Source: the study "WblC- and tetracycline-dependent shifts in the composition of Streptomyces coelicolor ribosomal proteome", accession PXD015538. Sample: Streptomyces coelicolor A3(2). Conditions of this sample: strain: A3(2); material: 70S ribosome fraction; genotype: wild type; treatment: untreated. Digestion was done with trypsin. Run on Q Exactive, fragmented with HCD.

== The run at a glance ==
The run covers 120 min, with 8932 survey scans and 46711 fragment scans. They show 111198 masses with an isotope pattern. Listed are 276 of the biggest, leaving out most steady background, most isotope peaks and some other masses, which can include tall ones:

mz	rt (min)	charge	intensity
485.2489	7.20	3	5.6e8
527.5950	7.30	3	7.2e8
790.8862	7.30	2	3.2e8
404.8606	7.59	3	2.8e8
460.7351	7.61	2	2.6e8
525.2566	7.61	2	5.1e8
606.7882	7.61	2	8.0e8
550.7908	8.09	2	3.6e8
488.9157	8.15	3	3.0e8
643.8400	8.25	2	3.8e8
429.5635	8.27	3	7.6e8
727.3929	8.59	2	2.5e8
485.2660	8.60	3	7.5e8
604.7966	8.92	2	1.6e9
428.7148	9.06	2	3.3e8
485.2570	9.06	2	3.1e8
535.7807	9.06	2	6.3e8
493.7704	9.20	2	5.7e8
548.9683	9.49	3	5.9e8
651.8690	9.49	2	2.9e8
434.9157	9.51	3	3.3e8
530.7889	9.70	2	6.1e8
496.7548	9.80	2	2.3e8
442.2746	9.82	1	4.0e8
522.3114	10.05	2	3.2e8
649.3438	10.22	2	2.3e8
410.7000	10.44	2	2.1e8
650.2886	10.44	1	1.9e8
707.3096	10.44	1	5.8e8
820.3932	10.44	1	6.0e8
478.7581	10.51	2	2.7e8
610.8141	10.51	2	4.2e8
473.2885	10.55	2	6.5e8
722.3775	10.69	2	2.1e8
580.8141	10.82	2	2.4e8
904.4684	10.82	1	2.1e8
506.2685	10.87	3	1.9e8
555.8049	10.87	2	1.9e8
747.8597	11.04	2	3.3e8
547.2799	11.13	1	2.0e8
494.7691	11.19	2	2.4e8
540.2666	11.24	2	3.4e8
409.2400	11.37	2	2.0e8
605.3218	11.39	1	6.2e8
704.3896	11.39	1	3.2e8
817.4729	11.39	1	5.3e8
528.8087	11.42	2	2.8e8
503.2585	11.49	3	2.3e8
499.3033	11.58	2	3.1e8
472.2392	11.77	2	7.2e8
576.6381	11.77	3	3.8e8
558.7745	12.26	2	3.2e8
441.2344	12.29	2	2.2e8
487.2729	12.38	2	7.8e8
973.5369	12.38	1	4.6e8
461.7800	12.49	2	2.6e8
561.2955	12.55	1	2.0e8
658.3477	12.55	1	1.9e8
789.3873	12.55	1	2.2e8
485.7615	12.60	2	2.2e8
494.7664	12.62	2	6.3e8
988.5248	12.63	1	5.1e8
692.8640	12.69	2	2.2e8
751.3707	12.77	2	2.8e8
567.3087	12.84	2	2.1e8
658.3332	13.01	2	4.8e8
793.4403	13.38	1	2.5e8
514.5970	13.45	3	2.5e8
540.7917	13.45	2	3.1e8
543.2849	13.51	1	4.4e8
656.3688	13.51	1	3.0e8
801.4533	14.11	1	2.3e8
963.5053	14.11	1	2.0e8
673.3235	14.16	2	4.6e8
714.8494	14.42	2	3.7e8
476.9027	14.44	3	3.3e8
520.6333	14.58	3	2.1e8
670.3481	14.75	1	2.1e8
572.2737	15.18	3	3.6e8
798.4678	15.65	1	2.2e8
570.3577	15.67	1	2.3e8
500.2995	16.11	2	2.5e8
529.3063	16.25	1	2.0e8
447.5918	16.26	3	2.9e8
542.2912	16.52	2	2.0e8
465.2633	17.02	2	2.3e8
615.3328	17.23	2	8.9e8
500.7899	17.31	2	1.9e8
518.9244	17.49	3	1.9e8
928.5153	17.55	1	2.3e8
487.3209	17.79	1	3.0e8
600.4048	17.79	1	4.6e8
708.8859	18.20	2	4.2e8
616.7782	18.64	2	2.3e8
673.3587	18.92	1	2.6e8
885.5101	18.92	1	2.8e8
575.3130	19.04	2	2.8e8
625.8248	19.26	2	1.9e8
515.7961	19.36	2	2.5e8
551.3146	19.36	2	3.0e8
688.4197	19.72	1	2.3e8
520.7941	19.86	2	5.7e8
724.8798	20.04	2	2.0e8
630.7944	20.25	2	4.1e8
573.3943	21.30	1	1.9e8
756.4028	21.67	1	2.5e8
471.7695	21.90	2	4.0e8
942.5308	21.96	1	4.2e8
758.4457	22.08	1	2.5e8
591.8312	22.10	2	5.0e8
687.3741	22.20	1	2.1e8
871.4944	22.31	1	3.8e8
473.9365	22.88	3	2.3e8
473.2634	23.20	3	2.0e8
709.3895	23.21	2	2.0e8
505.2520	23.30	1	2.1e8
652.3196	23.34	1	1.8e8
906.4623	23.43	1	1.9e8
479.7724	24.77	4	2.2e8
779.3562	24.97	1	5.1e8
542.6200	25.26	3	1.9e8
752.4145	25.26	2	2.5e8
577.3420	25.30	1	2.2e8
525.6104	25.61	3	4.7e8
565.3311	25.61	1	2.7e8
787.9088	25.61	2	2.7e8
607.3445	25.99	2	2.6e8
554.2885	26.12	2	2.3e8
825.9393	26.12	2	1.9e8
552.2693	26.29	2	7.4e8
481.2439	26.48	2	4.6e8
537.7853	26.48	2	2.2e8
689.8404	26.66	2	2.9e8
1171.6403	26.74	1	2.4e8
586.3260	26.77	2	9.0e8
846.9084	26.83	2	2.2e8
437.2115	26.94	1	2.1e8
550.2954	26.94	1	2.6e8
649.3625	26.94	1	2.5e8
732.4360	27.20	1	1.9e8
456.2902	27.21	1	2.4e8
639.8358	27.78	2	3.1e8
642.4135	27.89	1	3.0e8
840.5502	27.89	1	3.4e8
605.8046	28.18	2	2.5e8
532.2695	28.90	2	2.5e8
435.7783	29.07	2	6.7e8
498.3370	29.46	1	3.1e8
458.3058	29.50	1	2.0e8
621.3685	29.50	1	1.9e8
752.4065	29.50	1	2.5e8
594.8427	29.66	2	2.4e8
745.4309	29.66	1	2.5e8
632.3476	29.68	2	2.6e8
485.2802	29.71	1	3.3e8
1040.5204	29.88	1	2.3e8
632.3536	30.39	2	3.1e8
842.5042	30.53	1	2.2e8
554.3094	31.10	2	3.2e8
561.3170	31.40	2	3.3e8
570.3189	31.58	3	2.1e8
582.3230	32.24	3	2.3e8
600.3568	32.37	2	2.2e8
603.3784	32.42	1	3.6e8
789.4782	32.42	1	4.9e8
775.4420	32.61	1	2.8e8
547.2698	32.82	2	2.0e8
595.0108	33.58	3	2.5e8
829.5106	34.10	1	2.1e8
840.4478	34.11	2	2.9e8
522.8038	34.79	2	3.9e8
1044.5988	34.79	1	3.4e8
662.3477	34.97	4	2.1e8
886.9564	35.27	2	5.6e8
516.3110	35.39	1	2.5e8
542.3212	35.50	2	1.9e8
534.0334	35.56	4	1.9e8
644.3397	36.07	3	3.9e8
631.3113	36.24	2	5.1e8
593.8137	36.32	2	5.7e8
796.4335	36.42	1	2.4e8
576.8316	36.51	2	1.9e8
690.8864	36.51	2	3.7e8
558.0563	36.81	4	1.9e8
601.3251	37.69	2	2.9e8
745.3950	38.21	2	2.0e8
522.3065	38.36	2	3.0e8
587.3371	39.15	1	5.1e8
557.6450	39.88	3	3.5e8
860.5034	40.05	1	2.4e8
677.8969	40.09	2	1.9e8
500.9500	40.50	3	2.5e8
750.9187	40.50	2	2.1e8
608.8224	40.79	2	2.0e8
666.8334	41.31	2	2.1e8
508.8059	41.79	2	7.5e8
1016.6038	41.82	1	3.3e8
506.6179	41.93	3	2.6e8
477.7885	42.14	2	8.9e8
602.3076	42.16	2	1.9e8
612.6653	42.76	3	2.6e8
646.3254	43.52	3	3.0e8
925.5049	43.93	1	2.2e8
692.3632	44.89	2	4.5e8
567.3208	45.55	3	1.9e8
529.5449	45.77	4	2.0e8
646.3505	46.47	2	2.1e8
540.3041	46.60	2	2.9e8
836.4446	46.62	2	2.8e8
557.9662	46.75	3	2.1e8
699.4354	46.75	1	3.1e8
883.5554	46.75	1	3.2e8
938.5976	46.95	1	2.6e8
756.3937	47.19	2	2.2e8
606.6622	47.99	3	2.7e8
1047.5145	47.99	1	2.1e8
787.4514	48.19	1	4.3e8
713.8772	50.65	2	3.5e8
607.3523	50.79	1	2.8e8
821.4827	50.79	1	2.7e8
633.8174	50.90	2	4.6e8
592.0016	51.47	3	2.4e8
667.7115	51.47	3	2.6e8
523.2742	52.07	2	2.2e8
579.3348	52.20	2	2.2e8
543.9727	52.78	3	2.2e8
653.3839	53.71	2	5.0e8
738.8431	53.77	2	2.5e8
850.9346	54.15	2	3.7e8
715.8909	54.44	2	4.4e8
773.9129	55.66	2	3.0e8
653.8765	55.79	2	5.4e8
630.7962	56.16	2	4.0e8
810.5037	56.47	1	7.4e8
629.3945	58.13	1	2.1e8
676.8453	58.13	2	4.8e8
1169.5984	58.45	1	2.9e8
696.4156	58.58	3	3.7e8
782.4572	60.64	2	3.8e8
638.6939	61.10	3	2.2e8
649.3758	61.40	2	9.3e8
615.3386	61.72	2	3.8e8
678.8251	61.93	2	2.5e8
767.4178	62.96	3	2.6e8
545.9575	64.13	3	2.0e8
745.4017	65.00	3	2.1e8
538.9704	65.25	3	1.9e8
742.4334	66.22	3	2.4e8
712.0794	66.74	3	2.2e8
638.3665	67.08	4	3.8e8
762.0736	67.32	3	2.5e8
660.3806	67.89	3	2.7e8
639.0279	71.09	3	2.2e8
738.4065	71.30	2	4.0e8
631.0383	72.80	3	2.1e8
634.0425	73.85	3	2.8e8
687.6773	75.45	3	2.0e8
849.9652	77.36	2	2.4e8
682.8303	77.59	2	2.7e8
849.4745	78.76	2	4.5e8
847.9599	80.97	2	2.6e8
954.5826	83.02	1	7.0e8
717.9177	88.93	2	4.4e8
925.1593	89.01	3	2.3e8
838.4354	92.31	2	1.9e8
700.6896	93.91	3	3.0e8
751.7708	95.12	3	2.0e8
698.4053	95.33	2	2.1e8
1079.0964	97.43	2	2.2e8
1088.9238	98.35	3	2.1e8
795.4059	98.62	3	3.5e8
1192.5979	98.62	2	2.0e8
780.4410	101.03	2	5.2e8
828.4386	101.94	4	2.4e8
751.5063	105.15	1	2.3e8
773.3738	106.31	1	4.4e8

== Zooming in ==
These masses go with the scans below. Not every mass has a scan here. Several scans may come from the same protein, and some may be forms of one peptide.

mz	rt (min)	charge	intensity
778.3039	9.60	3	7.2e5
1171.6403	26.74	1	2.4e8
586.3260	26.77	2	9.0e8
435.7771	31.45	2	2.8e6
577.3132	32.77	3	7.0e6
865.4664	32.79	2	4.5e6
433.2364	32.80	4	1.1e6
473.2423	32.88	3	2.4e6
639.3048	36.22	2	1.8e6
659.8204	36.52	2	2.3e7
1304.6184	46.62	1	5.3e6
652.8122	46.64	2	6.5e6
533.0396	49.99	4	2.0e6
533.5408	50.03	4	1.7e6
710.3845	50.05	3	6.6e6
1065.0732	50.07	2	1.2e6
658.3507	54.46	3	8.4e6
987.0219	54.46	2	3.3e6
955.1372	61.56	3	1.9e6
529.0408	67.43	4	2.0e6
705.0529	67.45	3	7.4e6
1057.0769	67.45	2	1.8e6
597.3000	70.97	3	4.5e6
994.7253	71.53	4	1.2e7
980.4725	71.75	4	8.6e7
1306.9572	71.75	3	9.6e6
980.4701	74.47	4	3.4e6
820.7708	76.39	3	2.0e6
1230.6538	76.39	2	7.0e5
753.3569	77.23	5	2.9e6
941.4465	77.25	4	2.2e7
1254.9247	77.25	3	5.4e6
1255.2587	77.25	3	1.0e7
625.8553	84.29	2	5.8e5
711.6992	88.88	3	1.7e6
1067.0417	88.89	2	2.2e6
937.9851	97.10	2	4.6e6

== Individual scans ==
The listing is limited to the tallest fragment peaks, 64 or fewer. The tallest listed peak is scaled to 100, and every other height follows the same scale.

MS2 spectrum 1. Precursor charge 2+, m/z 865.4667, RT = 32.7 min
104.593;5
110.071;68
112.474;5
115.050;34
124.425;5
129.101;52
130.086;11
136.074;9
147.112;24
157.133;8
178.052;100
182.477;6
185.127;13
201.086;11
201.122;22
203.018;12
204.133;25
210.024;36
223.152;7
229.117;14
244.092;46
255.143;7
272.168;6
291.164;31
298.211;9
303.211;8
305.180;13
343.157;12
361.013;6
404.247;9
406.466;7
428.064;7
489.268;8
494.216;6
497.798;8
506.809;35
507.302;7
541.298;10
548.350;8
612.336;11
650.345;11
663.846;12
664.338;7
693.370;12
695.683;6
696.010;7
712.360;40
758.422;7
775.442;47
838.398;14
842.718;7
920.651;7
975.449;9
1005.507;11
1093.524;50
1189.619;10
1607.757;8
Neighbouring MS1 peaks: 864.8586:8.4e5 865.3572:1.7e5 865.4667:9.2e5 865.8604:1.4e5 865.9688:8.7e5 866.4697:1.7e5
Peptide: VELQNGHQVLAHISGK
ID confidence: near certain, 99%
Competing matches: none found
Protein: Translation initiation factor IF-1 (infA, P60515)
Matched peaks:
Imm-H 110.071
y1-18 129.101
y3 291.164
y2 204.133
y1 147.112
a2 201.122
b2 229.117
b12^2+ 663.846
y1-17 130.086
b9 1005.507
y6 612.336
b11 1189.619
y4 404.247

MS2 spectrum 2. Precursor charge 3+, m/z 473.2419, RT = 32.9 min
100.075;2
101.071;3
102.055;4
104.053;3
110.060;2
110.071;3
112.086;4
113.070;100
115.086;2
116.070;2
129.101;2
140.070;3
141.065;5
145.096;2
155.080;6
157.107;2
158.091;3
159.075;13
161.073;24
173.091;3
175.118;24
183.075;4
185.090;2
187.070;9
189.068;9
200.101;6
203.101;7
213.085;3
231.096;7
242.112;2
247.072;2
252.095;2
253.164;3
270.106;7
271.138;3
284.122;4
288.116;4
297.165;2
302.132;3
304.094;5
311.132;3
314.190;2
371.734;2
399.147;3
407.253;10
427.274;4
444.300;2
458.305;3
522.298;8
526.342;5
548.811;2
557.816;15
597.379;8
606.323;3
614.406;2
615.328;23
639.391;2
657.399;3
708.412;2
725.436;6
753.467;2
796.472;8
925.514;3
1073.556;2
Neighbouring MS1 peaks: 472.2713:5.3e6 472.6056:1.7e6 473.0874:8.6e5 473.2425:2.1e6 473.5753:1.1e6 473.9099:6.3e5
Peptide: unidentified

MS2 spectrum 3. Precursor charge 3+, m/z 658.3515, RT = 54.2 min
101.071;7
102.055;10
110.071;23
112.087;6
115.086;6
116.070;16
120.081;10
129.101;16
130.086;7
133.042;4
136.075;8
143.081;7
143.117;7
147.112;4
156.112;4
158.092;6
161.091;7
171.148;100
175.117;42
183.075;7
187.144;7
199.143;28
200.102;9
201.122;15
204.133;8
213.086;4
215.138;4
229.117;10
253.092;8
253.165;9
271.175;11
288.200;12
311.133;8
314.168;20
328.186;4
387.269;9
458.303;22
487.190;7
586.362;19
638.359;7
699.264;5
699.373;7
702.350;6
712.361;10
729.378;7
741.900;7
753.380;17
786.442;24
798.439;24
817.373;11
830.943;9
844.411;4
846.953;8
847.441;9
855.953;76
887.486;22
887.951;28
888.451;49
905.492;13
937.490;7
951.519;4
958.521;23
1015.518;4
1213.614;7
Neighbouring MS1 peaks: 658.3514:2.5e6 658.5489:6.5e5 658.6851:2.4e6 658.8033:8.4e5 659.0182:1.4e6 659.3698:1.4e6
Peptide: VVDLIRGM[Oxidation]DATEAQAVLR
ID confidence: near certain, 99%
Competing matches: none found
Protein: Large ribosomal subunit protein uL22 (rplV, Q9L0D5)
Matched peaks:
a2 171.148
y16-64^2+ 855.953
y16^2+ M+1 888.451
y1 175.117
y16^2+ 887.951
b2 199.143
y7 786.442
y9 958.521
y8 887.486
y4 458.303
b3 314.168
y5 586.362
int(DL-28) 201.122
y17-64^2+ 905.492
y2 288.200
y2-17 271.175
Imm-E 102.055
int(DL) 229.117
int(AQ) 200.102
y3 387.269
y12-64 1213.614
Imm-Q 101.071
y17^2+ 937.490
Imm-R-17 112.087
y1-17 158.092
b9-64 951.519
int(VDL) 328.186
b9 1015.518

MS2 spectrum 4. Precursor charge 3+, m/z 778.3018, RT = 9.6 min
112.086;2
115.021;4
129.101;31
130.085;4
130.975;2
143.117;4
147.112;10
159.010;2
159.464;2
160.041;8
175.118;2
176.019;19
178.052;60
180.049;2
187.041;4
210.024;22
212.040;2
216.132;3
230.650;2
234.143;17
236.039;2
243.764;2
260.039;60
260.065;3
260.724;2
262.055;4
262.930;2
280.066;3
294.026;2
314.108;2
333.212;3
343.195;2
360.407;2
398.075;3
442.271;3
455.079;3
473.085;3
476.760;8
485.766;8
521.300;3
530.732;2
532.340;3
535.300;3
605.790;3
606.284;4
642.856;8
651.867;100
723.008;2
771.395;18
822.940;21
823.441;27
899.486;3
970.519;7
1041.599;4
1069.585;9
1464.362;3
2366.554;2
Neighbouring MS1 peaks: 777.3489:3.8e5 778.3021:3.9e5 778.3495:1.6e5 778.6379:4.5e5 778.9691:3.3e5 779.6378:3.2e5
Peptide: no confident match

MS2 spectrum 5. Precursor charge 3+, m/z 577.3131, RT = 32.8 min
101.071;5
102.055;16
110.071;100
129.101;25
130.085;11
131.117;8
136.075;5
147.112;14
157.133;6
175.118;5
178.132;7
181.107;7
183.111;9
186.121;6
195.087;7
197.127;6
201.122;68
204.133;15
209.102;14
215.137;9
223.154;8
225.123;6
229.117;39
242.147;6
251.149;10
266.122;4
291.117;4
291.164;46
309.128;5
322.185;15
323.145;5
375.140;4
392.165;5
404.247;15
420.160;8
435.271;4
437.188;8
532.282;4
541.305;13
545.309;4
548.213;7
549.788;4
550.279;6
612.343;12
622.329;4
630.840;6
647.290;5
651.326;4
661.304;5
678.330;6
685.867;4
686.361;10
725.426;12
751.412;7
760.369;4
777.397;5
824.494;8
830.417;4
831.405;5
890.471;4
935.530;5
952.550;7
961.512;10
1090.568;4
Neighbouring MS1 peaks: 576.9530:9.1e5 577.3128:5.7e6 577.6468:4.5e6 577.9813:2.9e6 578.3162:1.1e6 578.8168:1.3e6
The same neutral mass as scan 1, in a different charge state and at about the same time. Shared peaks include that scan's b2, y1, y2, y3, y4 and y6.
Peptide: VELQNGHQVLAHISGK
ID confidence: near certain, 99%
Competing matches: none found
Protein: Translation initiation factor IF-1 (infA, P60515)
Matched peaks:
Imm-H 110.071
a2 201.122
y3 291.164
b2 229.117
y1-18 129.101
Imm-E 102.055
int(LAH) 322.185
y4 404.247
y2 204.133
int(AH) 209.102
y1 147.112
y5 541.305
y6 612.343
y7 725.426
y1-17 130.085
y13-17^2+ 686.361
int(HI) 251.149
int(QNGH) 437.188
int(HI-28) 223.154
y8 824.494
y14^2+ 751.412
int(AH-28) 181.107
int(GH) 195.087
y9 952.550
int(LQ) 242.147
y2-18 186.121
y12^2+ 630.840
y9-17 935.530
Imm-Q 101.071
int(NGH) 309.128
int(GHQ) 323.145
y13-18^2+ 685.867
int(HQ) 266.122
y12-17^2+ 622.329
b7-18 760.369
int(LAHI) 435.271
y10^2+ 545.309

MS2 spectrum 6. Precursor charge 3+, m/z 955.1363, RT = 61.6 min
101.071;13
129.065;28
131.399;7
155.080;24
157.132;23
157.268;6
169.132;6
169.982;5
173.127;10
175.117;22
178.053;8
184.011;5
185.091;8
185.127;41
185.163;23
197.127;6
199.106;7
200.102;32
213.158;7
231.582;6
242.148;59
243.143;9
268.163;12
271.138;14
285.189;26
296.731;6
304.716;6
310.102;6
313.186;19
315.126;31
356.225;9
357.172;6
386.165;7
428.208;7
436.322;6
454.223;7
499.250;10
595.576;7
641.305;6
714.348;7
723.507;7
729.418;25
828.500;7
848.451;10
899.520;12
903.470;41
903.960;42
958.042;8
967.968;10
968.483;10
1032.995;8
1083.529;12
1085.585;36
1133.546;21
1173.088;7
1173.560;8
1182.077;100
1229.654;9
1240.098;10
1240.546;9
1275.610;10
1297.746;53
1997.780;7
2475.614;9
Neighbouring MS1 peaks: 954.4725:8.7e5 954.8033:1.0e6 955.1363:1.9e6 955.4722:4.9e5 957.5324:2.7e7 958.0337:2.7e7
Peptide: LAGAADPTTEEPVAFTGRNDEFAQVVR picked at isotope +2
ID confidence: very likely, 85%
Competing matches: another sequence or form - long shot, 15%
Protein: Signal transduction histidine-protein kinase/phosphatase MprB (cvnA5, Q8CJR8)
Matched peaks:
y21^2+ 1182.077
b3 242.148
y16^2+ 903.470
b2 185.127
int(AGA) 200.102
int(GAAD) 315.126
a4 285.189
a2 157.132
y1 175.117
y20^2+ 1133.546
b4 313.186
int(AGAA) 271.138
Imm-Q 101.071
int(PVA) 268.163
y7 848.451
y17^2+ 967.968
b6 499.250
y3-17 356.225
y21-17^2+ 1173.560
y21-18^2+ 1173.088

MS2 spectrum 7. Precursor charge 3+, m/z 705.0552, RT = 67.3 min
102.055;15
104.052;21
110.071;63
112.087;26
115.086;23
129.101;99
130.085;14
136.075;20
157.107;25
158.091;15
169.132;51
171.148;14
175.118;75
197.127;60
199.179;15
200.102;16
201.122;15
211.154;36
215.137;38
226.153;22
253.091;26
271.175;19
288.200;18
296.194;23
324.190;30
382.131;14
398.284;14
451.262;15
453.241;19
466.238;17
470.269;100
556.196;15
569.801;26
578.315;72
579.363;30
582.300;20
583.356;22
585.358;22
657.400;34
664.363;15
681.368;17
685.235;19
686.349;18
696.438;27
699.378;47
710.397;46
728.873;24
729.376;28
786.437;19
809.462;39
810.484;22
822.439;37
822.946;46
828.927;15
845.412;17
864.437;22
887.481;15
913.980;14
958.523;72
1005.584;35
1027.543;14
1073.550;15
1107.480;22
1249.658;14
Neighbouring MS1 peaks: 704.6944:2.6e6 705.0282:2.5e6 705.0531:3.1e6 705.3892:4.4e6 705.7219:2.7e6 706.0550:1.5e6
Compared with scan 3, the neutral mass is about 140.11 Da heavier. Shared peaks include that scan's y1, y2, y7, y8 and y9.
Peptide: RVVDLIRGMDATEAQAVLR
ID confidence: near certain, 99%
Competing matches: none found
Protein: Large ribosomal subunit protein uL22 (rplV, Q9L0D5)
Matched peaks:
b4 470.269
y1 175.118
b10^2+ 578.315
y9 958.523
parent-17^3+ 699.378
y15^2+ M+1 822.946
y15^2+ 822.439
y6 657.400
b13^2+ M+1 729.376
b6 696.438
Imm-R-17 112.087
b10-17^2+ 569.801
y1-18 157.107
b13^2+ 728.873
b5 583.356
Imm-M 104.052
b4-17 453.241
y7 786.437
y2-17 271.175
y2 288.200
Imm-E 102.055
y10 1073.550
y1-17 158.091
y8 887.481
b12^2+ 664.363

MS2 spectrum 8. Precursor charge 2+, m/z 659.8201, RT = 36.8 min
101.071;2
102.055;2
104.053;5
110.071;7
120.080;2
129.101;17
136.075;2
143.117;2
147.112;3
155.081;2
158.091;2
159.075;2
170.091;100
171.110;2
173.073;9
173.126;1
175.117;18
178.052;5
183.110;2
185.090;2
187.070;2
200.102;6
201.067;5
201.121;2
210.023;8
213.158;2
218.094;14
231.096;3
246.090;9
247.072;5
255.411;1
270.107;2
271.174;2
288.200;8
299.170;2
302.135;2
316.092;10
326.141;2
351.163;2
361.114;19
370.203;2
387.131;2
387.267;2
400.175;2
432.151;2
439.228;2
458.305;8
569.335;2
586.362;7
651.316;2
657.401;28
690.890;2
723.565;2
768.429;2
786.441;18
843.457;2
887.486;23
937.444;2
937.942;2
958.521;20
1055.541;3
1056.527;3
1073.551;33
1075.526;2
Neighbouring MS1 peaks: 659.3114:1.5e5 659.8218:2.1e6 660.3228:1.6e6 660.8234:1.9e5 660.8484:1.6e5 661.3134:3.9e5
Relative to scan 7, the neutral mass is about 794.52 Da lighter. Recurring here: scan 7's y1, y2, y6, y7, y8, y9 and y10.
Peptide: [Carbamidomethyl]-GMDATEAQAVLR
ID confidence: toss-up, 55%
Competing matches: GM[Carbamidomethyl]DATEAQAVLR - long shot, 15%; another sequence or form - long shot, 30%
Protein: Large ribosomal subunit protein uL22 (rplV, Q9L0D5), if the peptide is right
Matched peaks (best match):
y10 1073.551
y6 657.401
y8 887.486
y9 958.521
b3 361.114
y7 786.441
y1 175.117
a2 218.094
b2 246.090
y4 458.305
y2 288.200
y5 586.362
int(AQ) 200.102
int(MD) 247.072
Imm-M 104.053
y10-17 1056.527
int(TE) 231.096
y10-18 1055.541
int(AV-28) 143.117
Imm-E 102.055
y3 387.267
y2-17 271.174
y5-17 569.335
Imm-Q 101.071
y1-17 158.091
int(DA) 187.070
int(ATE) 302.135
y7-18 768.429
int(DA-28) 159.075
int(QAV) 299.170
int(AV) 171.110
b4 432.151
int(AQAV) 370.203
int(VL) 213.158

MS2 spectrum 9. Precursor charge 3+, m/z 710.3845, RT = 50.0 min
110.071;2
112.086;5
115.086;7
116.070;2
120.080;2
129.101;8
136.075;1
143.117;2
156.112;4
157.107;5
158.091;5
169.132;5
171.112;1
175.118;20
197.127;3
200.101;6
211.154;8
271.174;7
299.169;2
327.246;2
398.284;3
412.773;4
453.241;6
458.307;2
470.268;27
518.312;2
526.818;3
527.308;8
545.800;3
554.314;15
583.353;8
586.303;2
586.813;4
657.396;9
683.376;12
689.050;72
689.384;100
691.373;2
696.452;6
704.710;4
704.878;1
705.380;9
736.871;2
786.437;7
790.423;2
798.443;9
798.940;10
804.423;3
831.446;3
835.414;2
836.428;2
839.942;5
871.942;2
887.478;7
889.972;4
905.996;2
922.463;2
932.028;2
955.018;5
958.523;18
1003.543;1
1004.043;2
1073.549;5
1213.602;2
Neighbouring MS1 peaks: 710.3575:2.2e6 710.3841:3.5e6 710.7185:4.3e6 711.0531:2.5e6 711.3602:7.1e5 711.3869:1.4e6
Against scan 7, this peptide measures about 15.99 Da heavier. The peaks in common include that scan's b4, b5, y1, y6, y7, y8, y9 and y10. Moved by the same mass, divided by the ion's charge: that scan's b10^2+ to 586.303, b13^2+ to 736.871.
Peptide: RVVDLIRGM[Oxidation]DATEAQAVLR
ID confidence: near certain, 99%
Competing matches: none found
Protein: Large ribosomal subunit protein uL22 (rplV, Q9L0D5)
Matched peaks:
parent-64^3+ M+1 689.384
parent-64^3+ 689.050
b4 470.268
y1 175.118
y9 958.523
y6 657.396
b5 583.353
y7 786.437
y8 887.478
y2-17 271.174
b4-17 453.241
y1-17 158.091
y1-18 157.107
Imm-R-17 112.086
y10 1073.549
parent-17^3+ 704.710
int(QAV) 299.169
y12-64 1213.602
b16^2+ 871.942
b2-17^2+ 120.080
y4 458.307
a3 327.246
b15^2+ 836.428
b10^2+ 586.303
b13^2+ 736.871

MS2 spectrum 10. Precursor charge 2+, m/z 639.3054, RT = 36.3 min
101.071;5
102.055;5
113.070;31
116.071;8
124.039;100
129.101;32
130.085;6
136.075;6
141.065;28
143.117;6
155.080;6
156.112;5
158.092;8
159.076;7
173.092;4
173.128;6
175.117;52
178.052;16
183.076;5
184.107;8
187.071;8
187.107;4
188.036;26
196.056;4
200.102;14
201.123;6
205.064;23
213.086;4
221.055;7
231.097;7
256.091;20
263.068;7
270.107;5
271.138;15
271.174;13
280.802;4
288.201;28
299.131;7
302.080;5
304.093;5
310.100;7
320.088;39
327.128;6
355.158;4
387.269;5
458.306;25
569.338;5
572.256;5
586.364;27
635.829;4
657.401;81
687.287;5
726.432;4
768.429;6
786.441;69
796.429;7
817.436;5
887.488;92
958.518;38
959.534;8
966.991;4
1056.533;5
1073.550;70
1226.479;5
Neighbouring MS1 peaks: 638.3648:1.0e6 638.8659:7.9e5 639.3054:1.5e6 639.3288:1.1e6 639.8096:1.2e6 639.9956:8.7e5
Relative to scan 3, this peptide measures about 695.44 Da lighter. The peaks in common include that scan's y1, y2, y3, y4, y5, y7, y8 and y9. Shifted by that mass: scan 3's b9 to 320.088 (b3 here).
Peptide: GM[Oxidation]DATEAQAVLR
ID confidence: near certain, 99%
Competing matches: none found
Protein: Large ribosomal subunit protein uL22 (rplV, Q9L0D5)
Matched peaks:
y8 887.488
y6 657.401
y10 1073.550
y7 786.441
y1 175.117
b3 320.088
y9 958.518
b2-64 141.065
y2 288.201
y5 586.364
y4 458.306
b2 205.064
b3-64 256.091
int(AQA) 271.138
int(AQ) 200.102
y2-17 271.174
y1-17 158.092
int(DA) 187.071
int(TE) 231.097
int(DA-28) 159.076
int(M[Oxidation]D) 263.068
y7-18 768.429
b4-64 327.128
int(AT-18) 155.080
y5-17 569.338
b3-18 302.080
Imm-Q 101.071
y3 387.269
y10-17 1056.533
Imm-E 102.055
int(AT) 173.092
int(TE-18) 213.086

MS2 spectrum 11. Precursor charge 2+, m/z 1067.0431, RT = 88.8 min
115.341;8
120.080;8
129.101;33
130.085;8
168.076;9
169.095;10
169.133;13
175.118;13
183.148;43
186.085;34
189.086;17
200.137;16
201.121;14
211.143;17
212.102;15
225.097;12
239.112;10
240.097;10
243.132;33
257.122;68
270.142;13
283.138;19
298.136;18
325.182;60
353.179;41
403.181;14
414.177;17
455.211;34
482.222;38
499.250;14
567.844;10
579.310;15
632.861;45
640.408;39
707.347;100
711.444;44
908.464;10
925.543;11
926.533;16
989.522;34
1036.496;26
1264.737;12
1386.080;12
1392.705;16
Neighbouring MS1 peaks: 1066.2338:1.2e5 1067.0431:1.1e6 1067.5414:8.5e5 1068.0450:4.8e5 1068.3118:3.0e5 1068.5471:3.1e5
Peptide: QGAIEIEGTVVESLPNAMFK
ID confidence: very likely, 90%
Competing matches: none found
Protein: Translation initiation factor IF-1 (infA, P60515)
Matched peaks:
y6 707.347
b3 257.122
int(LPN) 325.182
b4-17 353.179
b5-17 482.222
b2 186.085
y1-18 129.101
y9 1036.496
int(PNA) 283.138
int(PNAM) 414.177
y13 1392.705
b5 499.250
b3-18 239.112
b3-17 240.097
b2-18 168.076
Imm-F 120.080
y1-17 130.085

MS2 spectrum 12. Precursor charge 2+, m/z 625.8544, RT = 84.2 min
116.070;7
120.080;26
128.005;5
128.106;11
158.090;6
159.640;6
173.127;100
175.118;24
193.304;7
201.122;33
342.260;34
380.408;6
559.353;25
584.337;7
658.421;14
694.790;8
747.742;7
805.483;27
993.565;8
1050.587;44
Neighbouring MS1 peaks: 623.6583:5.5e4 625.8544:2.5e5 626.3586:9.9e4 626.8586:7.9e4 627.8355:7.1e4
Peptide: SIGSTFVSLALR
ID confidence: near certain, 99%
Competing matches: none found
Protein: Signal transduction histidine-protein kinase/phosphatase MprB (cvnA5, Q8CJR8)
Matched peaks:
a2 173.127
y10 1050.587
b2 201.122
y7 805.483
Imm-F 120.080
y5 559.353
y1 175.118
y6 658.421
y9 993.565
y1-17 158.090

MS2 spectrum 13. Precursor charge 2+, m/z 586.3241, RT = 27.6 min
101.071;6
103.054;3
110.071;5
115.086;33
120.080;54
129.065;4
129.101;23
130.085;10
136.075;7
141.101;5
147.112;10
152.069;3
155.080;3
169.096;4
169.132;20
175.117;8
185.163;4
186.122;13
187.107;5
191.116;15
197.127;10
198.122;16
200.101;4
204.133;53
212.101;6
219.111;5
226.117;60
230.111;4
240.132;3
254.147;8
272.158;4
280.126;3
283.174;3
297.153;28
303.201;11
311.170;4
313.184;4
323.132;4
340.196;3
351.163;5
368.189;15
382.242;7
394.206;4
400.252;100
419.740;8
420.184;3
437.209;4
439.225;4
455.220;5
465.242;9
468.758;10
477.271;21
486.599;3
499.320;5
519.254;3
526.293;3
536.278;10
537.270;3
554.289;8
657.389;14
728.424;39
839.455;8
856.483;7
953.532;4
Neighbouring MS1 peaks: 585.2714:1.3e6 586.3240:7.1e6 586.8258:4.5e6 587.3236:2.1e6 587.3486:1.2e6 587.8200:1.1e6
Peptide: FAPQAASVPVGK
ID confidence: near certain, 99%
Competing matches: none found
Protein: Large ribosomal subunit protein uL22 (rplV, Q9L0D5)
Matched peaks:
y4 400.252
int(PQ) 226.117
Imm-F 120.080
y2 204.133
y8 728.424
int(APQ) 297.153
y1-18 129.101
y10^2+ 477.271
int(VP-28) 169.132
int(PQ-28) 198.122
a2 191.116
int(APQA) 368.189
y7 657.389
y2-18 186.122
y3 303.201
y10-17^2+ 468.758
y1 147.112
int(VP) 197.127
y1-17 130.085
y9-18^2+ 419.740
int(PQAASV) 554.289
int(PVG) 254.147
y9-17 839.455
y4-18 382.242
y9 856.483
int(AAS-18) 212.101
Imm-Q 101.071
int(AP-28) 141.101
y5 499.320
b2 219.111
y2-17 187.107
int(PQAAS) 455.220
y10 953.532
int(AP) 169.096
int(AAS) 230.111
int(QA) 200.101

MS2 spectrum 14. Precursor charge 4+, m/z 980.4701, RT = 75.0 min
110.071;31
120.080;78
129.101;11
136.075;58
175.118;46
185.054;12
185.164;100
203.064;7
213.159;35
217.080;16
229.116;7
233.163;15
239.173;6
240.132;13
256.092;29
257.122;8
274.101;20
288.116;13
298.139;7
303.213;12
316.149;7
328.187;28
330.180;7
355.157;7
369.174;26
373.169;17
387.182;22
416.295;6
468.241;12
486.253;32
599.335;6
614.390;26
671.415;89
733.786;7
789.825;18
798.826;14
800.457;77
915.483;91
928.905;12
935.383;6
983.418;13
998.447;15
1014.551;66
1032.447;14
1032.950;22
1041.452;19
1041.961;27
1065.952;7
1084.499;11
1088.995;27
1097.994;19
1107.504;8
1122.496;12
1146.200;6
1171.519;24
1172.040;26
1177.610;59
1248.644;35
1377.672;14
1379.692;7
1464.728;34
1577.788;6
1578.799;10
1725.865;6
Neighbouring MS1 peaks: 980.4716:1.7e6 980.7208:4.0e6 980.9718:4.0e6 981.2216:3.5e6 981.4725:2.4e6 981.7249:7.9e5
Peptide: VLDSAIANAAHNYDHTDADSLFISEAYVDEGPTLKR
ID confidence: near certain, 99%
Competing matches: none found
Protein: Large ribosomal subunit protein uL22 (rplV, Q9L0D5)
Matched peaks:
a2 185.164
y8 915.483
y6 671.415
Imm-F 120.080
y7 800.457
y9 1014.551
Imm-Y 136.075
y1 175.118
y11 1248.644
b2 213.159
y13 1464.728
b5 486.253
Imm-H 110.071
int(DSA-18) 256.092
b3 328.187
b20^2+ M+1 1041.961
b21-18^2+ 1088.995
y5 614.390
b22^2+ 1171.519
int(LDSA) 387.182
b20-17^2+ 1032.950
int(DSA) 274.101
b21^2+ 1097.994
b20^2+ 1041.452
int(TD) 217.080
y12 1377.672
b20-18^2+ 1032.447
int(TDA) 288.116
y2 303.213
int(DS-18) 185.054
b5-18 468.241
y14 M+1 1578.799
int(ANA) 257.122
y30^3+ 1107.504
int(DS) 203.064
int(LDS) 316.149
int(LD) 229.116
int(LDS-18) 298.139
b6 599.335
y3 416.295
y14 1577.788

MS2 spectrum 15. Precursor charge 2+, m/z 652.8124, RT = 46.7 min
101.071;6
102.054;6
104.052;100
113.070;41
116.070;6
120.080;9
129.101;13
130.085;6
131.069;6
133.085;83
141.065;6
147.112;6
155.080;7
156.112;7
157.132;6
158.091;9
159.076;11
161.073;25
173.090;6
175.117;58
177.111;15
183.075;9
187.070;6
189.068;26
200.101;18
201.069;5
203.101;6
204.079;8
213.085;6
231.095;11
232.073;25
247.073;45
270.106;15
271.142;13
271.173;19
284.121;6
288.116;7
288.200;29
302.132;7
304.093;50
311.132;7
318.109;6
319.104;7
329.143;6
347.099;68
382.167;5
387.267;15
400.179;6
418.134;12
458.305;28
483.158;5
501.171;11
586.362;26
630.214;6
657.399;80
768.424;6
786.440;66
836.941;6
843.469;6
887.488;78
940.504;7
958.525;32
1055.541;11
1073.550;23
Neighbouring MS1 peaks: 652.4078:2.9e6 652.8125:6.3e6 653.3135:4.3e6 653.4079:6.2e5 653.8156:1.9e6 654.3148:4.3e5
Relative to scan 10, the neutral mass is about 27.01 Da heavier. Shared peaks include that scan's y3, y4, y5, y6, y7, y8, y9 and y10. Moved by the same mass: that scan's b2 to 232.073, b3 to 347.099.
Peptide: [Carbamyl]-GMDATEAQAVLR
ID confidence: very likely, 85%
Competing matches: another sequence or form - long shot, 15%
Protein: Large ribosomal subunit protein uL22 (rplV, Q9L0D5)
Matched peaks:
Imm-M 104.052
y6 657.399
y8 887.488
b3 347.099
y7 786.440
y1 175.117
int(MD) 247.073
y9 958.525
y2 288.200
y4 458.305
y5 586.362
b2 232.073
y10 1073.550
y2-17 271.173
int(AQ) 200.101
y3 387.267
int(DAT-18) 270.106
b4 418.134
b5-18 501.171
int(TE) 231.095
y10-18 1055.541
int(DA-28) 159.076
y1-17 158.091
a2 204.079
int(EAQ-18) 311.132
int(DAT) 288.116
int(AT-18) 155.080
int(ATE) 302.132
a3 319.104
y7-18 768.424
int(EAQ) 329.143
int(TE-28) 203.101
int(MDA) 318.109
int(ATE-18) 284.121
int(DA) 187.070
int(TE-18) 213.085
Imm-Q 101.071
int(AT) 173.090
b6-18 630.214
int(EAQA) 400.179
Imm-E 102.054

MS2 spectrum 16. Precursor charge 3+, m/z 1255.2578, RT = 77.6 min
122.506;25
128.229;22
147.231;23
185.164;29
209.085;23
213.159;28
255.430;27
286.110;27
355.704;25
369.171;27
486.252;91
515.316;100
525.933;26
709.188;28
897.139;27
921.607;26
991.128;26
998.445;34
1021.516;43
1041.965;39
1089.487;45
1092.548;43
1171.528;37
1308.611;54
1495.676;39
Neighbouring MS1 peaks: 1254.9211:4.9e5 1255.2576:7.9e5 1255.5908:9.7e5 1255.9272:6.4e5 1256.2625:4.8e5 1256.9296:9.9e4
Peptide: VLDSAIANAAHNYDHTDADSLFISEAYVDEGPTLK picked at isotope +1
ID confidence: toss-up, 60%
Competing matches: another sequence or form - toss-up, 40%
Protein: Large ribosomal subunit protein uL22 (rplV, Q9L0D5), if the peptide is right
Matched peaks:
y5 515.316
b5 486.252
y12 1308.611
b21-17^2+ 1089.487
y10 1092.548
y9 1021.516
b22^2+ 1171.528
a2 185.164
b2 213.159

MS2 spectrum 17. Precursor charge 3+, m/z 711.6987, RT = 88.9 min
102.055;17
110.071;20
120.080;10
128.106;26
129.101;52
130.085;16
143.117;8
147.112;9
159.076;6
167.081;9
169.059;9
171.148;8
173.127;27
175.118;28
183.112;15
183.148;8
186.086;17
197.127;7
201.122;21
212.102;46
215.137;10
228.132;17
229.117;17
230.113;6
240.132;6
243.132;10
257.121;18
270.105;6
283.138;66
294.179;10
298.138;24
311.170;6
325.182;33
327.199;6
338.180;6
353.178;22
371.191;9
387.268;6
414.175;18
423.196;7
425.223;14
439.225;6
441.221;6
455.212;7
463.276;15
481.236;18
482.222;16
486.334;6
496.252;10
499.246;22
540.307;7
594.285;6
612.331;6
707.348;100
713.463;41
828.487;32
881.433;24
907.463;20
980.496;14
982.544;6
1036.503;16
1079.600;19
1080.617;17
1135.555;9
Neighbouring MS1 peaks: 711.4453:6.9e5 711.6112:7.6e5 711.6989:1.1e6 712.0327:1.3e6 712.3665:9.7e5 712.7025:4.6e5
Same neutral mass as scan 11, at another charge and at about the same time. Recurring here: scan 11's b2, b3, b5, y6 and y9.
Peptide: QGAIEIEGTVVESLPNAMFK
ID confidence: near certain, 99%
Competing matches: none found
Protein: Translation initiation factor IF-1 (infA, P60515)
Matched peaks:
y6 707.348
int(PNA) 283.138
y1-18 129.101
int(LPN) 325.182
b9-18 881.433
b5 499.246
b4-17 353.178
y8 907.463
int(PNAM) 414.175
b3 257.121
b5-18 481.236
Imm-E 102.055
b2 186.086
b5-17 482.222
y1-17 130.085
y9 1036.503
b10-18 980.496
y3 425.223
Imm-F 120.080
y2 294.179
y4 496.252
y1 147.112
b2-17 169.059
int(GAIE) 371.191
b6 612.331

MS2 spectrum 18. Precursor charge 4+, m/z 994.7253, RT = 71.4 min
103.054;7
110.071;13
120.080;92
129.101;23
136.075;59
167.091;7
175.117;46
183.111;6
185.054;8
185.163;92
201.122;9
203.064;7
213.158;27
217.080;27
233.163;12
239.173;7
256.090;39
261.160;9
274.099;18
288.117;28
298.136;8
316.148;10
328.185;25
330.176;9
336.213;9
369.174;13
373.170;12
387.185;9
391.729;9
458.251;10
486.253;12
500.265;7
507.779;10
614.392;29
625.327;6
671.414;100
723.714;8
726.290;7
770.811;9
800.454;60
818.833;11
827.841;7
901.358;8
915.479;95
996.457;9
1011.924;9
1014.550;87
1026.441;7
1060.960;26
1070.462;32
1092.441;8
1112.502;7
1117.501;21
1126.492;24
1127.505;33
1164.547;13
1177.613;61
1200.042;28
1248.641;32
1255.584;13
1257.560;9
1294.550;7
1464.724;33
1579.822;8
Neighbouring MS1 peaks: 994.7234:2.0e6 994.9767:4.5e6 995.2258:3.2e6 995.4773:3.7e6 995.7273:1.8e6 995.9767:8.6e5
Peptide: VLDSAIANAAH[Carbamidomethyl]NYDHTDADSLFISEAYVDEGPTLKR
ID confidence: long shot, 15%
Competing matches: VLDSAIANAAHNYDH[Carbamidomethyl]TDADSLFISEAYVDEGPTLKR - long shot, 15%; another sequence or form - likely, 70%
Protein: Large ribosomal subunit protein uL22 (rplV, Q9L0D5), if the peptide is right
Matched peaks (best match):
y6 671.414
y8 915.479
Imm-F 120.080
a2 185.163
y9 1014.550
y10 1177.613
y7 800.454
Imm-Y 136.075
y1 175.117
int(DSA-18) 256.090
y13 1464.724
y11 1248.641
y5 614.392
int(TDA) 288.117
b22^2+ 1200.042
b2 213.158
int(TD) 217.080
b20-18^2+ 1060.960
b3 328.185
b21^2+ 1126.492
b21-18^2+ 1117.501
int(DSA) 274.099
Imm-H 110.071
b5 486.253
int(LF-28) 233.163
y9^2+ 507.779
y8^2+ 458.251
int(LDS) 316.148
y7-18^2+ 391.729
int(LDSA) 387.185
y6^2+ 336.213
int(LF) 261.160
int(SL) 201.122
int(LDS-18) 298.136
int(DS-18) 185.054
b19^2+ 1026.441
int(DS) 203.064
int(SL-18) 183.111

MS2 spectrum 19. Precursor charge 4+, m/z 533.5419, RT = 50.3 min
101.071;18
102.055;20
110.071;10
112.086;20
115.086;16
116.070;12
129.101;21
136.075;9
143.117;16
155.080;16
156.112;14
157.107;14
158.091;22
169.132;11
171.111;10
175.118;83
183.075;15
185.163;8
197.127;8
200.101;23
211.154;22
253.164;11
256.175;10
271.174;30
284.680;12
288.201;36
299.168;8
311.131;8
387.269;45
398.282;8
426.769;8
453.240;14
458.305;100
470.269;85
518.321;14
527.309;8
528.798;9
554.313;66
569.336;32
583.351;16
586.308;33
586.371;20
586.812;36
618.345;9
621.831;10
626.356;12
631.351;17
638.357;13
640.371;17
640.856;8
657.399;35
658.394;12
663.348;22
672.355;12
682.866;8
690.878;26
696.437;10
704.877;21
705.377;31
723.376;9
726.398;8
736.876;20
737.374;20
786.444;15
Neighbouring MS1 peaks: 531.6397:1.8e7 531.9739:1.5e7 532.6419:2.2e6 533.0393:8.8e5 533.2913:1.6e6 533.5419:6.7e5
Peptide: RVVDLIRGM[Oxidation]DATEAQAVLR picked at isotope +2
ID confidence: near certain, 99%
Competing matches: none found
Protein: Large ribosomal subunit protein uL22 (rplV, Q9L0D5)
Matched peaks:
y4 458.305
b4 470.269
y1 175.118
y3 387.269
b10^2+ M+1 586.812
y2 288.201
y6 657.399
b10^2+ 586.308
y5-17 569.336
y2-17 271.174
int(AQ) 200.101
y1-17 158.091
b12-18^2+ 663.348
Imm-R-17 112.086
Imm-E 102.055
b13^2+ M+1 737.374
b13^2+ 736.876
Imm-Q 101.071
y6-17 640.371
int(AV-28) 143.117
b5 583.351
y7 786.444
b4-17 453.240
y1-18 157.107
b12^2+ 672.355
int(AV) 171.111
b11^2+ 621.831
b6 696.437
b2 256.175
b9^2+ 528.798
int(QAV) 299.168
b7^2+ 426.769

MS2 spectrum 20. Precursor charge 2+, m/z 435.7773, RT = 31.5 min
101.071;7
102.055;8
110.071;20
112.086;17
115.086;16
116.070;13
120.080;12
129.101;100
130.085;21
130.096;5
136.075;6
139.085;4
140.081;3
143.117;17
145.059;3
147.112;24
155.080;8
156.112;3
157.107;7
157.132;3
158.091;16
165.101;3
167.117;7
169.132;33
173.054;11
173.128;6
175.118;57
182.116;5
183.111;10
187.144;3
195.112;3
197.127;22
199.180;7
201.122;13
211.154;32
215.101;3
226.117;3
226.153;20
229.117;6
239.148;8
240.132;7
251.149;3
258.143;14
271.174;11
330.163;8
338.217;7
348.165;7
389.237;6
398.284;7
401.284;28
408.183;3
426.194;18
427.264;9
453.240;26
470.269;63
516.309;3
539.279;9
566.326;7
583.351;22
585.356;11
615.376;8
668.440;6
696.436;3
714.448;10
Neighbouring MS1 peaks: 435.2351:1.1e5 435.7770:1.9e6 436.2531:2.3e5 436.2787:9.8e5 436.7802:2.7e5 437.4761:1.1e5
Compared with scan 7, the neutral mass is about 1242.60 Da lighter. Shared peaks include that scan's b4, b5, b6 and y1.
Peptide: RVVDLIR
ID confidence: near certain, 99%
Competing matches: none found
Protein: Large ribosomal subunit protein uL22 (rplV, Q9L0D5)
Matched peaks:
b4 470.269
y1 175.118
y3 401.284
b4-17 453.240
b5 583.351
Imm-R-17 112.086
y1-17 158.091
y2-17 271.174
y6 714.448
parent-17^2+ 427.264
b2-17 239.148
y5 615.376
y1-18 157.107
b5-17 566.326
b3-17 338.217
a6 668.440
y4 516.309
b6 696.436

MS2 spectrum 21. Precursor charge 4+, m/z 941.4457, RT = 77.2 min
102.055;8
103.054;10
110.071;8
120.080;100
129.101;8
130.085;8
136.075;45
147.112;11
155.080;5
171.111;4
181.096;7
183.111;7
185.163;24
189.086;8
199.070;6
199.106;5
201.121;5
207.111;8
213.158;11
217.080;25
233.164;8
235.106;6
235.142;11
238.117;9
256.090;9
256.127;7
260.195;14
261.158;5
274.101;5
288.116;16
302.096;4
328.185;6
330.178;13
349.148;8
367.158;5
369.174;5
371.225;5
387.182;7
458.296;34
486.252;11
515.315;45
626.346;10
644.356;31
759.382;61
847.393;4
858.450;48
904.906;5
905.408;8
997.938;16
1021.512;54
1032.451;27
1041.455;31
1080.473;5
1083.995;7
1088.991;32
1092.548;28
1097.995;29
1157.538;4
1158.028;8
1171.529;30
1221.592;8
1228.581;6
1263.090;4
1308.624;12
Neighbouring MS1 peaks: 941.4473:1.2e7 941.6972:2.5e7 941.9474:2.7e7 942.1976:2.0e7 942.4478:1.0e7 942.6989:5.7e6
Against scan 14, the neutral mass is about 156.10 Da lighter. Shared peaks include scan 14's b2, b3, b5, b20^2+, b21^2+ and b22^2+. Shifted by that mass: scan 14's y2 to 147.112 (y1 here), y3 to 260.195 (y2 here), y5 to 458.296 (y4 here), y6 to 515.315 (y5 here), y7 to 644.356 (y6 here).
Peptide: VLDSAIANAAHNYDHTDADSLFISEAYVDEGPTLK
ID confidence: near certain, 99%
Competing matches: none found
Protein: Large ribosomal subunit protein uL22 (rplV, Q9L0D5)
Matched peaks:
Imm-F 120.080
y7 759.382
y9 1021.512
y8 858.450
Imm-Y 136.075
y5 515.315
y4 458.296
b21-18^2+ 1088.991
y6 644.356
b20^2+ 1041.455
b22^2+ 1171.529
b21^2+ 1097.995
y10 1092.548
b20-18^2+ 1032.451
int(TD) 217.080
a2 185.163
b19^2+ 997.938
int(TDA) 288.116
y2 260.195
y12 1308.624
y1 147.112
b2 213.158
b5 486.252
y6-18 626.346
int(GPT-18) 238.117
int(DSA-18) 256.090
Imm-H 110.071
int(TD-28) 189.086
Imm-E 102.055
int(AY-28) 207.111
y1-18 129.101
y1-17 130.085
int(LF-28) 233.164
b17^2+ M+1 905.408
y11 1221.592
int(PT-18) 181.096
int(GPT) 256.127
int(LDSA) 387.182
int(SL-18) 183.111
int(AY) 235.106
int(TD-18) 199.070
b3 328.185
int(DSA) 274.101
int(SL) 201.121
b17^2+ 904.906
int(GP) 155.080
int(LF) 261.158
int(PT) 199.106
int(PT-28) 171.111
int(DAD) 302.096
b16^2+ 847.393

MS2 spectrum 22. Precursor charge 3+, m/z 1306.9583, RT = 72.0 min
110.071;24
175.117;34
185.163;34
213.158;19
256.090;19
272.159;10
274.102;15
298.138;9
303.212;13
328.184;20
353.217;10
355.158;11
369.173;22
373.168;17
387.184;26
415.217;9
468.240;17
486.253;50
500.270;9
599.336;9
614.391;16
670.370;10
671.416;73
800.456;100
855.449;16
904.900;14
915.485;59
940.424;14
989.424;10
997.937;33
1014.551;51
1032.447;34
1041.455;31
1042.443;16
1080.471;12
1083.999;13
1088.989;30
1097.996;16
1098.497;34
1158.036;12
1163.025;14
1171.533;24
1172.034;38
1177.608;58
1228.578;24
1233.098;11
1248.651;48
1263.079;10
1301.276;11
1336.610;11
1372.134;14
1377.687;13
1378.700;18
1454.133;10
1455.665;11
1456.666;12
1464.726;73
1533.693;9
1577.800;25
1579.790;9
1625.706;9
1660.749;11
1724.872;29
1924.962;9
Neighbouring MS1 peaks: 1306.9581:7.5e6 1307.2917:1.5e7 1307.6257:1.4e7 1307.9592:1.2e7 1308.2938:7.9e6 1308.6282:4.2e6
Same neutral mass as scan 14, at another charge, but 3 min earlier. The peaks in common include scan 14's y6, y7, y8, y9, y11, y12, y13 and y14.
Peptide: VLDSAIANAAHNYDHTDADSLFISEAYVDEGPTLKR
ID confidence: near certain, 99%
Competing matches: none found
Protein: Large ribosomal subunit protein uL22 (rplV, Q9L0D5)
Matched peaks:
y7 800.456
y13 1464.726
y6 671.416
y8 915.485
y9 1014.551
b5 486.253
y11 1248.651
b22^2+ M+1 1172.034
y1 175.117
b20-18^2+ 1032.447
a2 185.163
b21^2+ M+1 1098.497
b19^2+ 997.937
b20^2+ 1041.455
b21-18^2+ 1088.989
y15 1724.872
int(LDSA) 387.184
y14 1577.800
Imm-H 110.071
b22^2+ 1171.533
b3 328.184
int(DSA-18) 256.090
b2 213.158
y12 M+1 1378.700
b5-18 468.240
b21^2+ 1097.996
y5 614.391
b9 855.449
int(DSA) 274.102
b18^2+ 940.424
b17^2+ 904.900
b22-17^2+ 1163.025
y12 1377.687
y2 303.212
b14 M+1 1456.666
b14 1455.665
parent-17^3+ 1301.276
y30^2+ 1660.749
b7 670.370
b19-17^2+ 989.424
int(SAI) 272.159
b24-17^2+ 1263.079
b6 599.336
b4 415.217

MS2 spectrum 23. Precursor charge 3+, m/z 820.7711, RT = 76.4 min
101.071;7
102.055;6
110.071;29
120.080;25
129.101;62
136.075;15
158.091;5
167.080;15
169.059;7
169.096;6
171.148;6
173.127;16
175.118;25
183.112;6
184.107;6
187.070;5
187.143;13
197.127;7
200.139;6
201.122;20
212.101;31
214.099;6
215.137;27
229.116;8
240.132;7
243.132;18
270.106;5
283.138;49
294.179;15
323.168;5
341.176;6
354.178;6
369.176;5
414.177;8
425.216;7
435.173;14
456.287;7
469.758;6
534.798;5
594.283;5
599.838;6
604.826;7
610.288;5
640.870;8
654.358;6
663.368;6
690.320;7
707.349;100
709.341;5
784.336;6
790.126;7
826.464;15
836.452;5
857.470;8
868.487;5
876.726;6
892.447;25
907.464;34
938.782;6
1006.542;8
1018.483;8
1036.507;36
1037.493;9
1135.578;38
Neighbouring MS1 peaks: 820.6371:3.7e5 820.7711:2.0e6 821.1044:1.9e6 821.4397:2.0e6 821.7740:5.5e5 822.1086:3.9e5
Against scan 17, the neutral mass is about 327.22 Da heavier. Shared peaks include scan 17's y2, y3, y6, y8 and y9. Shifted by that mass: scan 17's b5 to 826.464 (b8 here).
Peptide: AKKQGAIEIEGTVVESLPNAMFK
ID confidence: very likely, 90%
Competing matches: none found
Protein: Translation initiation factor IF-1 (infA, P60515)
Matched peaks:
y6 707.349
y1-18 129.101
int(PNA) 283.138
y10 1135.578
y9 1036.507
y8 907.464
Imm-F 120.080
y2 294.179
b8 826.464
int(PNAM) 414.177
y9-18 1018.483
y6-17 690.320
b12-18^2+ 604.826
y3 425.216
Imm-Q 101.071
b4 456.287
b13-18^2+ 654.358
y6^2+ 354.178
b2-17 183.112
b13^2+ 663.368
Imm-E 102.055
b2 200.139
y5 610.288
b10^2+ 534.798
b17-18^2+ 868.487

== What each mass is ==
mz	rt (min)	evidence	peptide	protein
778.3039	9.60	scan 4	no label	-
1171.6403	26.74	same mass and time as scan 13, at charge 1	FAPQAASVPVGK	rplV
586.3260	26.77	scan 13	FAPQAASVPVGK	rplV
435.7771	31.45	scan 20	RVVDLIR	rplV
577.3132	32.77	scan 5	VELQNGHQVLAHISGK	infA
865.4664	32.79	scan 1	VELQNGHQVLAHISGK	infA
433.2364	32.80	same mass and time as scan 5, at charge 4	VELQNGHQVLAHISGK	infA
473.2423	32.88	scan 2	no label	-
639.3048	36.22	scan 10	GM[Oxidation]DATEAQAVLR	rplV
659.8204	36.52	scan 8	[Carbamidomethyl]-GMDATEAQAVLR (uncertain)	rplV, if the peptide is right
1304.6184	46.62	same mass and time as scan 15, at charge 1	[Carbamyl]-GMDATEAQAVLR	rplV
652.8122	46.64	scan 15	[Carbamyl]-GMDATEAQAVLR	rplV
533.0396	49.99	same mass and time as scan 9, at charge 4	RVVDLIRGM[Oxidation]DATEAQAVLR	rplV
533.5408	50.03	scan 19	RVVDLIRGM[Oxidation]DATEAQAVLR picked at isotope +2	rplV
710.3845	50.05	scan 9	RVVDLIRGM[Oxidation]DATEAQAVLR	rplV
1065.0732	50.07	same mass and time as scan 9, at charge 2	RVVDLIRGM[Oxidation]DATEAQAVLR	rplV
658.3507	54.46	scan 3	VVDLIRGM[Oxidation]DATEAQAVLR	rplV
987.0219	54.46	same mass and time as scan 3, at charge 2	VVDLIRGM[Oxidation]DATEAQAVLR	rplV
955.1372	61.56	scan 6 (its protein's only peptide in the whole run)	LAGAADPTTEEPVAFTGRNDEFAQVVR picked at isotope +2	cvnA5 (rests on one peptide)
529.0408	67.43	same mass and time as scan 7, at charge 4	RVVDLIRGMDATEAQAVLR	rplV
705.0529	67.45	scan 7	RVVDLIRGMDATEAQAVLR	rplV
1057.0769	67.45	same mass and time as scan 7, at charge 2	RVVDLIRGMDATEAQAVLR	rplV
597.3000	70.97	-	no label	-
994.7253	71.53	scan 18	VLDSAIANAAH[Carbamidomethyl]NYDHTDADSLFISEAYVDEGPTLKR (only a guess)	rplV, if the peptide is right
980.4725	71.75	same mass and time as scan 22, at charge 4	VLDSAIANAAHNYDHTDADSLFISEAYVDEGPTLKR	rplV
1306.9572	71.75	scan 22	VLDSAIANAAHNYDHTDADSLFISEAYVDEGPTLKR	rplV
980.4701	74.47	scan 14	VLDSAIANAAHNYDHTDADSLFISEAYVDEGPTLKR	rplV
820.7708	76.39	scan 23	AKKQGAIEIEGTVVESLPNAMFK	infA
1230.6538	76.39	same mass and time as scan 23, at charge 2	AKKQGAIEIEGTVVESLPNAMFK	infA
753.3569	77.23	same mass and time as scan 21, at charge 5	VLDSAIANAAHNYDHTDADSLFISEAYVDEGPTLK	rplV
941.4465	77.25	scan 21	VLDSAIANAAHNYDHTDADSLFISEAYVDEGPTLK	rplV
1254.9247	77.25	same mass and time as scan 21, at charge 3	VLDSAIANAAHNYDHTDADSLFISEAYVDEGPTLK	rplV
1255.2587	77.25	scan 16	VLDSAIANAAHNYDHTDADSLFISEAYVDEGPTLK picked at isotope +1 (uncertain)	rplV, if the peptide is right
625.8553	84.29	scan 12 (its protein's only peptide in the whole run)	SIGSTFVSLALR	cvnA5 (rests on one peptide)
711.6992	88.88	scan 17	QGAIEIEGTVVESLPNAMFK	infA
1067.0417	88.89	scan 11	QGAIEIEGTVVESLPNAMFK	infA
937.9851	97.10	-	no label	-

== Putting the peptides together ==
- Scans 1, 5, 11, 17 and 23: 3 peptides of Translation initiation factor IF-1 (infA, P60515). These scans cover residues 2-40 of its 73 residues.
- Scans 3, 7, 9, 10, 13, 14, 15, 19, 20, 21 and 22: 7 peptides of Large ribosomal subunit protein uL22 (rplV, Q9L0D5). These scans cover residues 19-85 of its 115 residues. Scans 8, 16 and 18 may belong here too.
- Scans 6 and 12: 2 peptides of Signal transduction histidine-protein kinase/phosphatase MprB (cvnA5, Q8CJR8). These scans cover residues 383-409 and 466-477 of its 979 residues.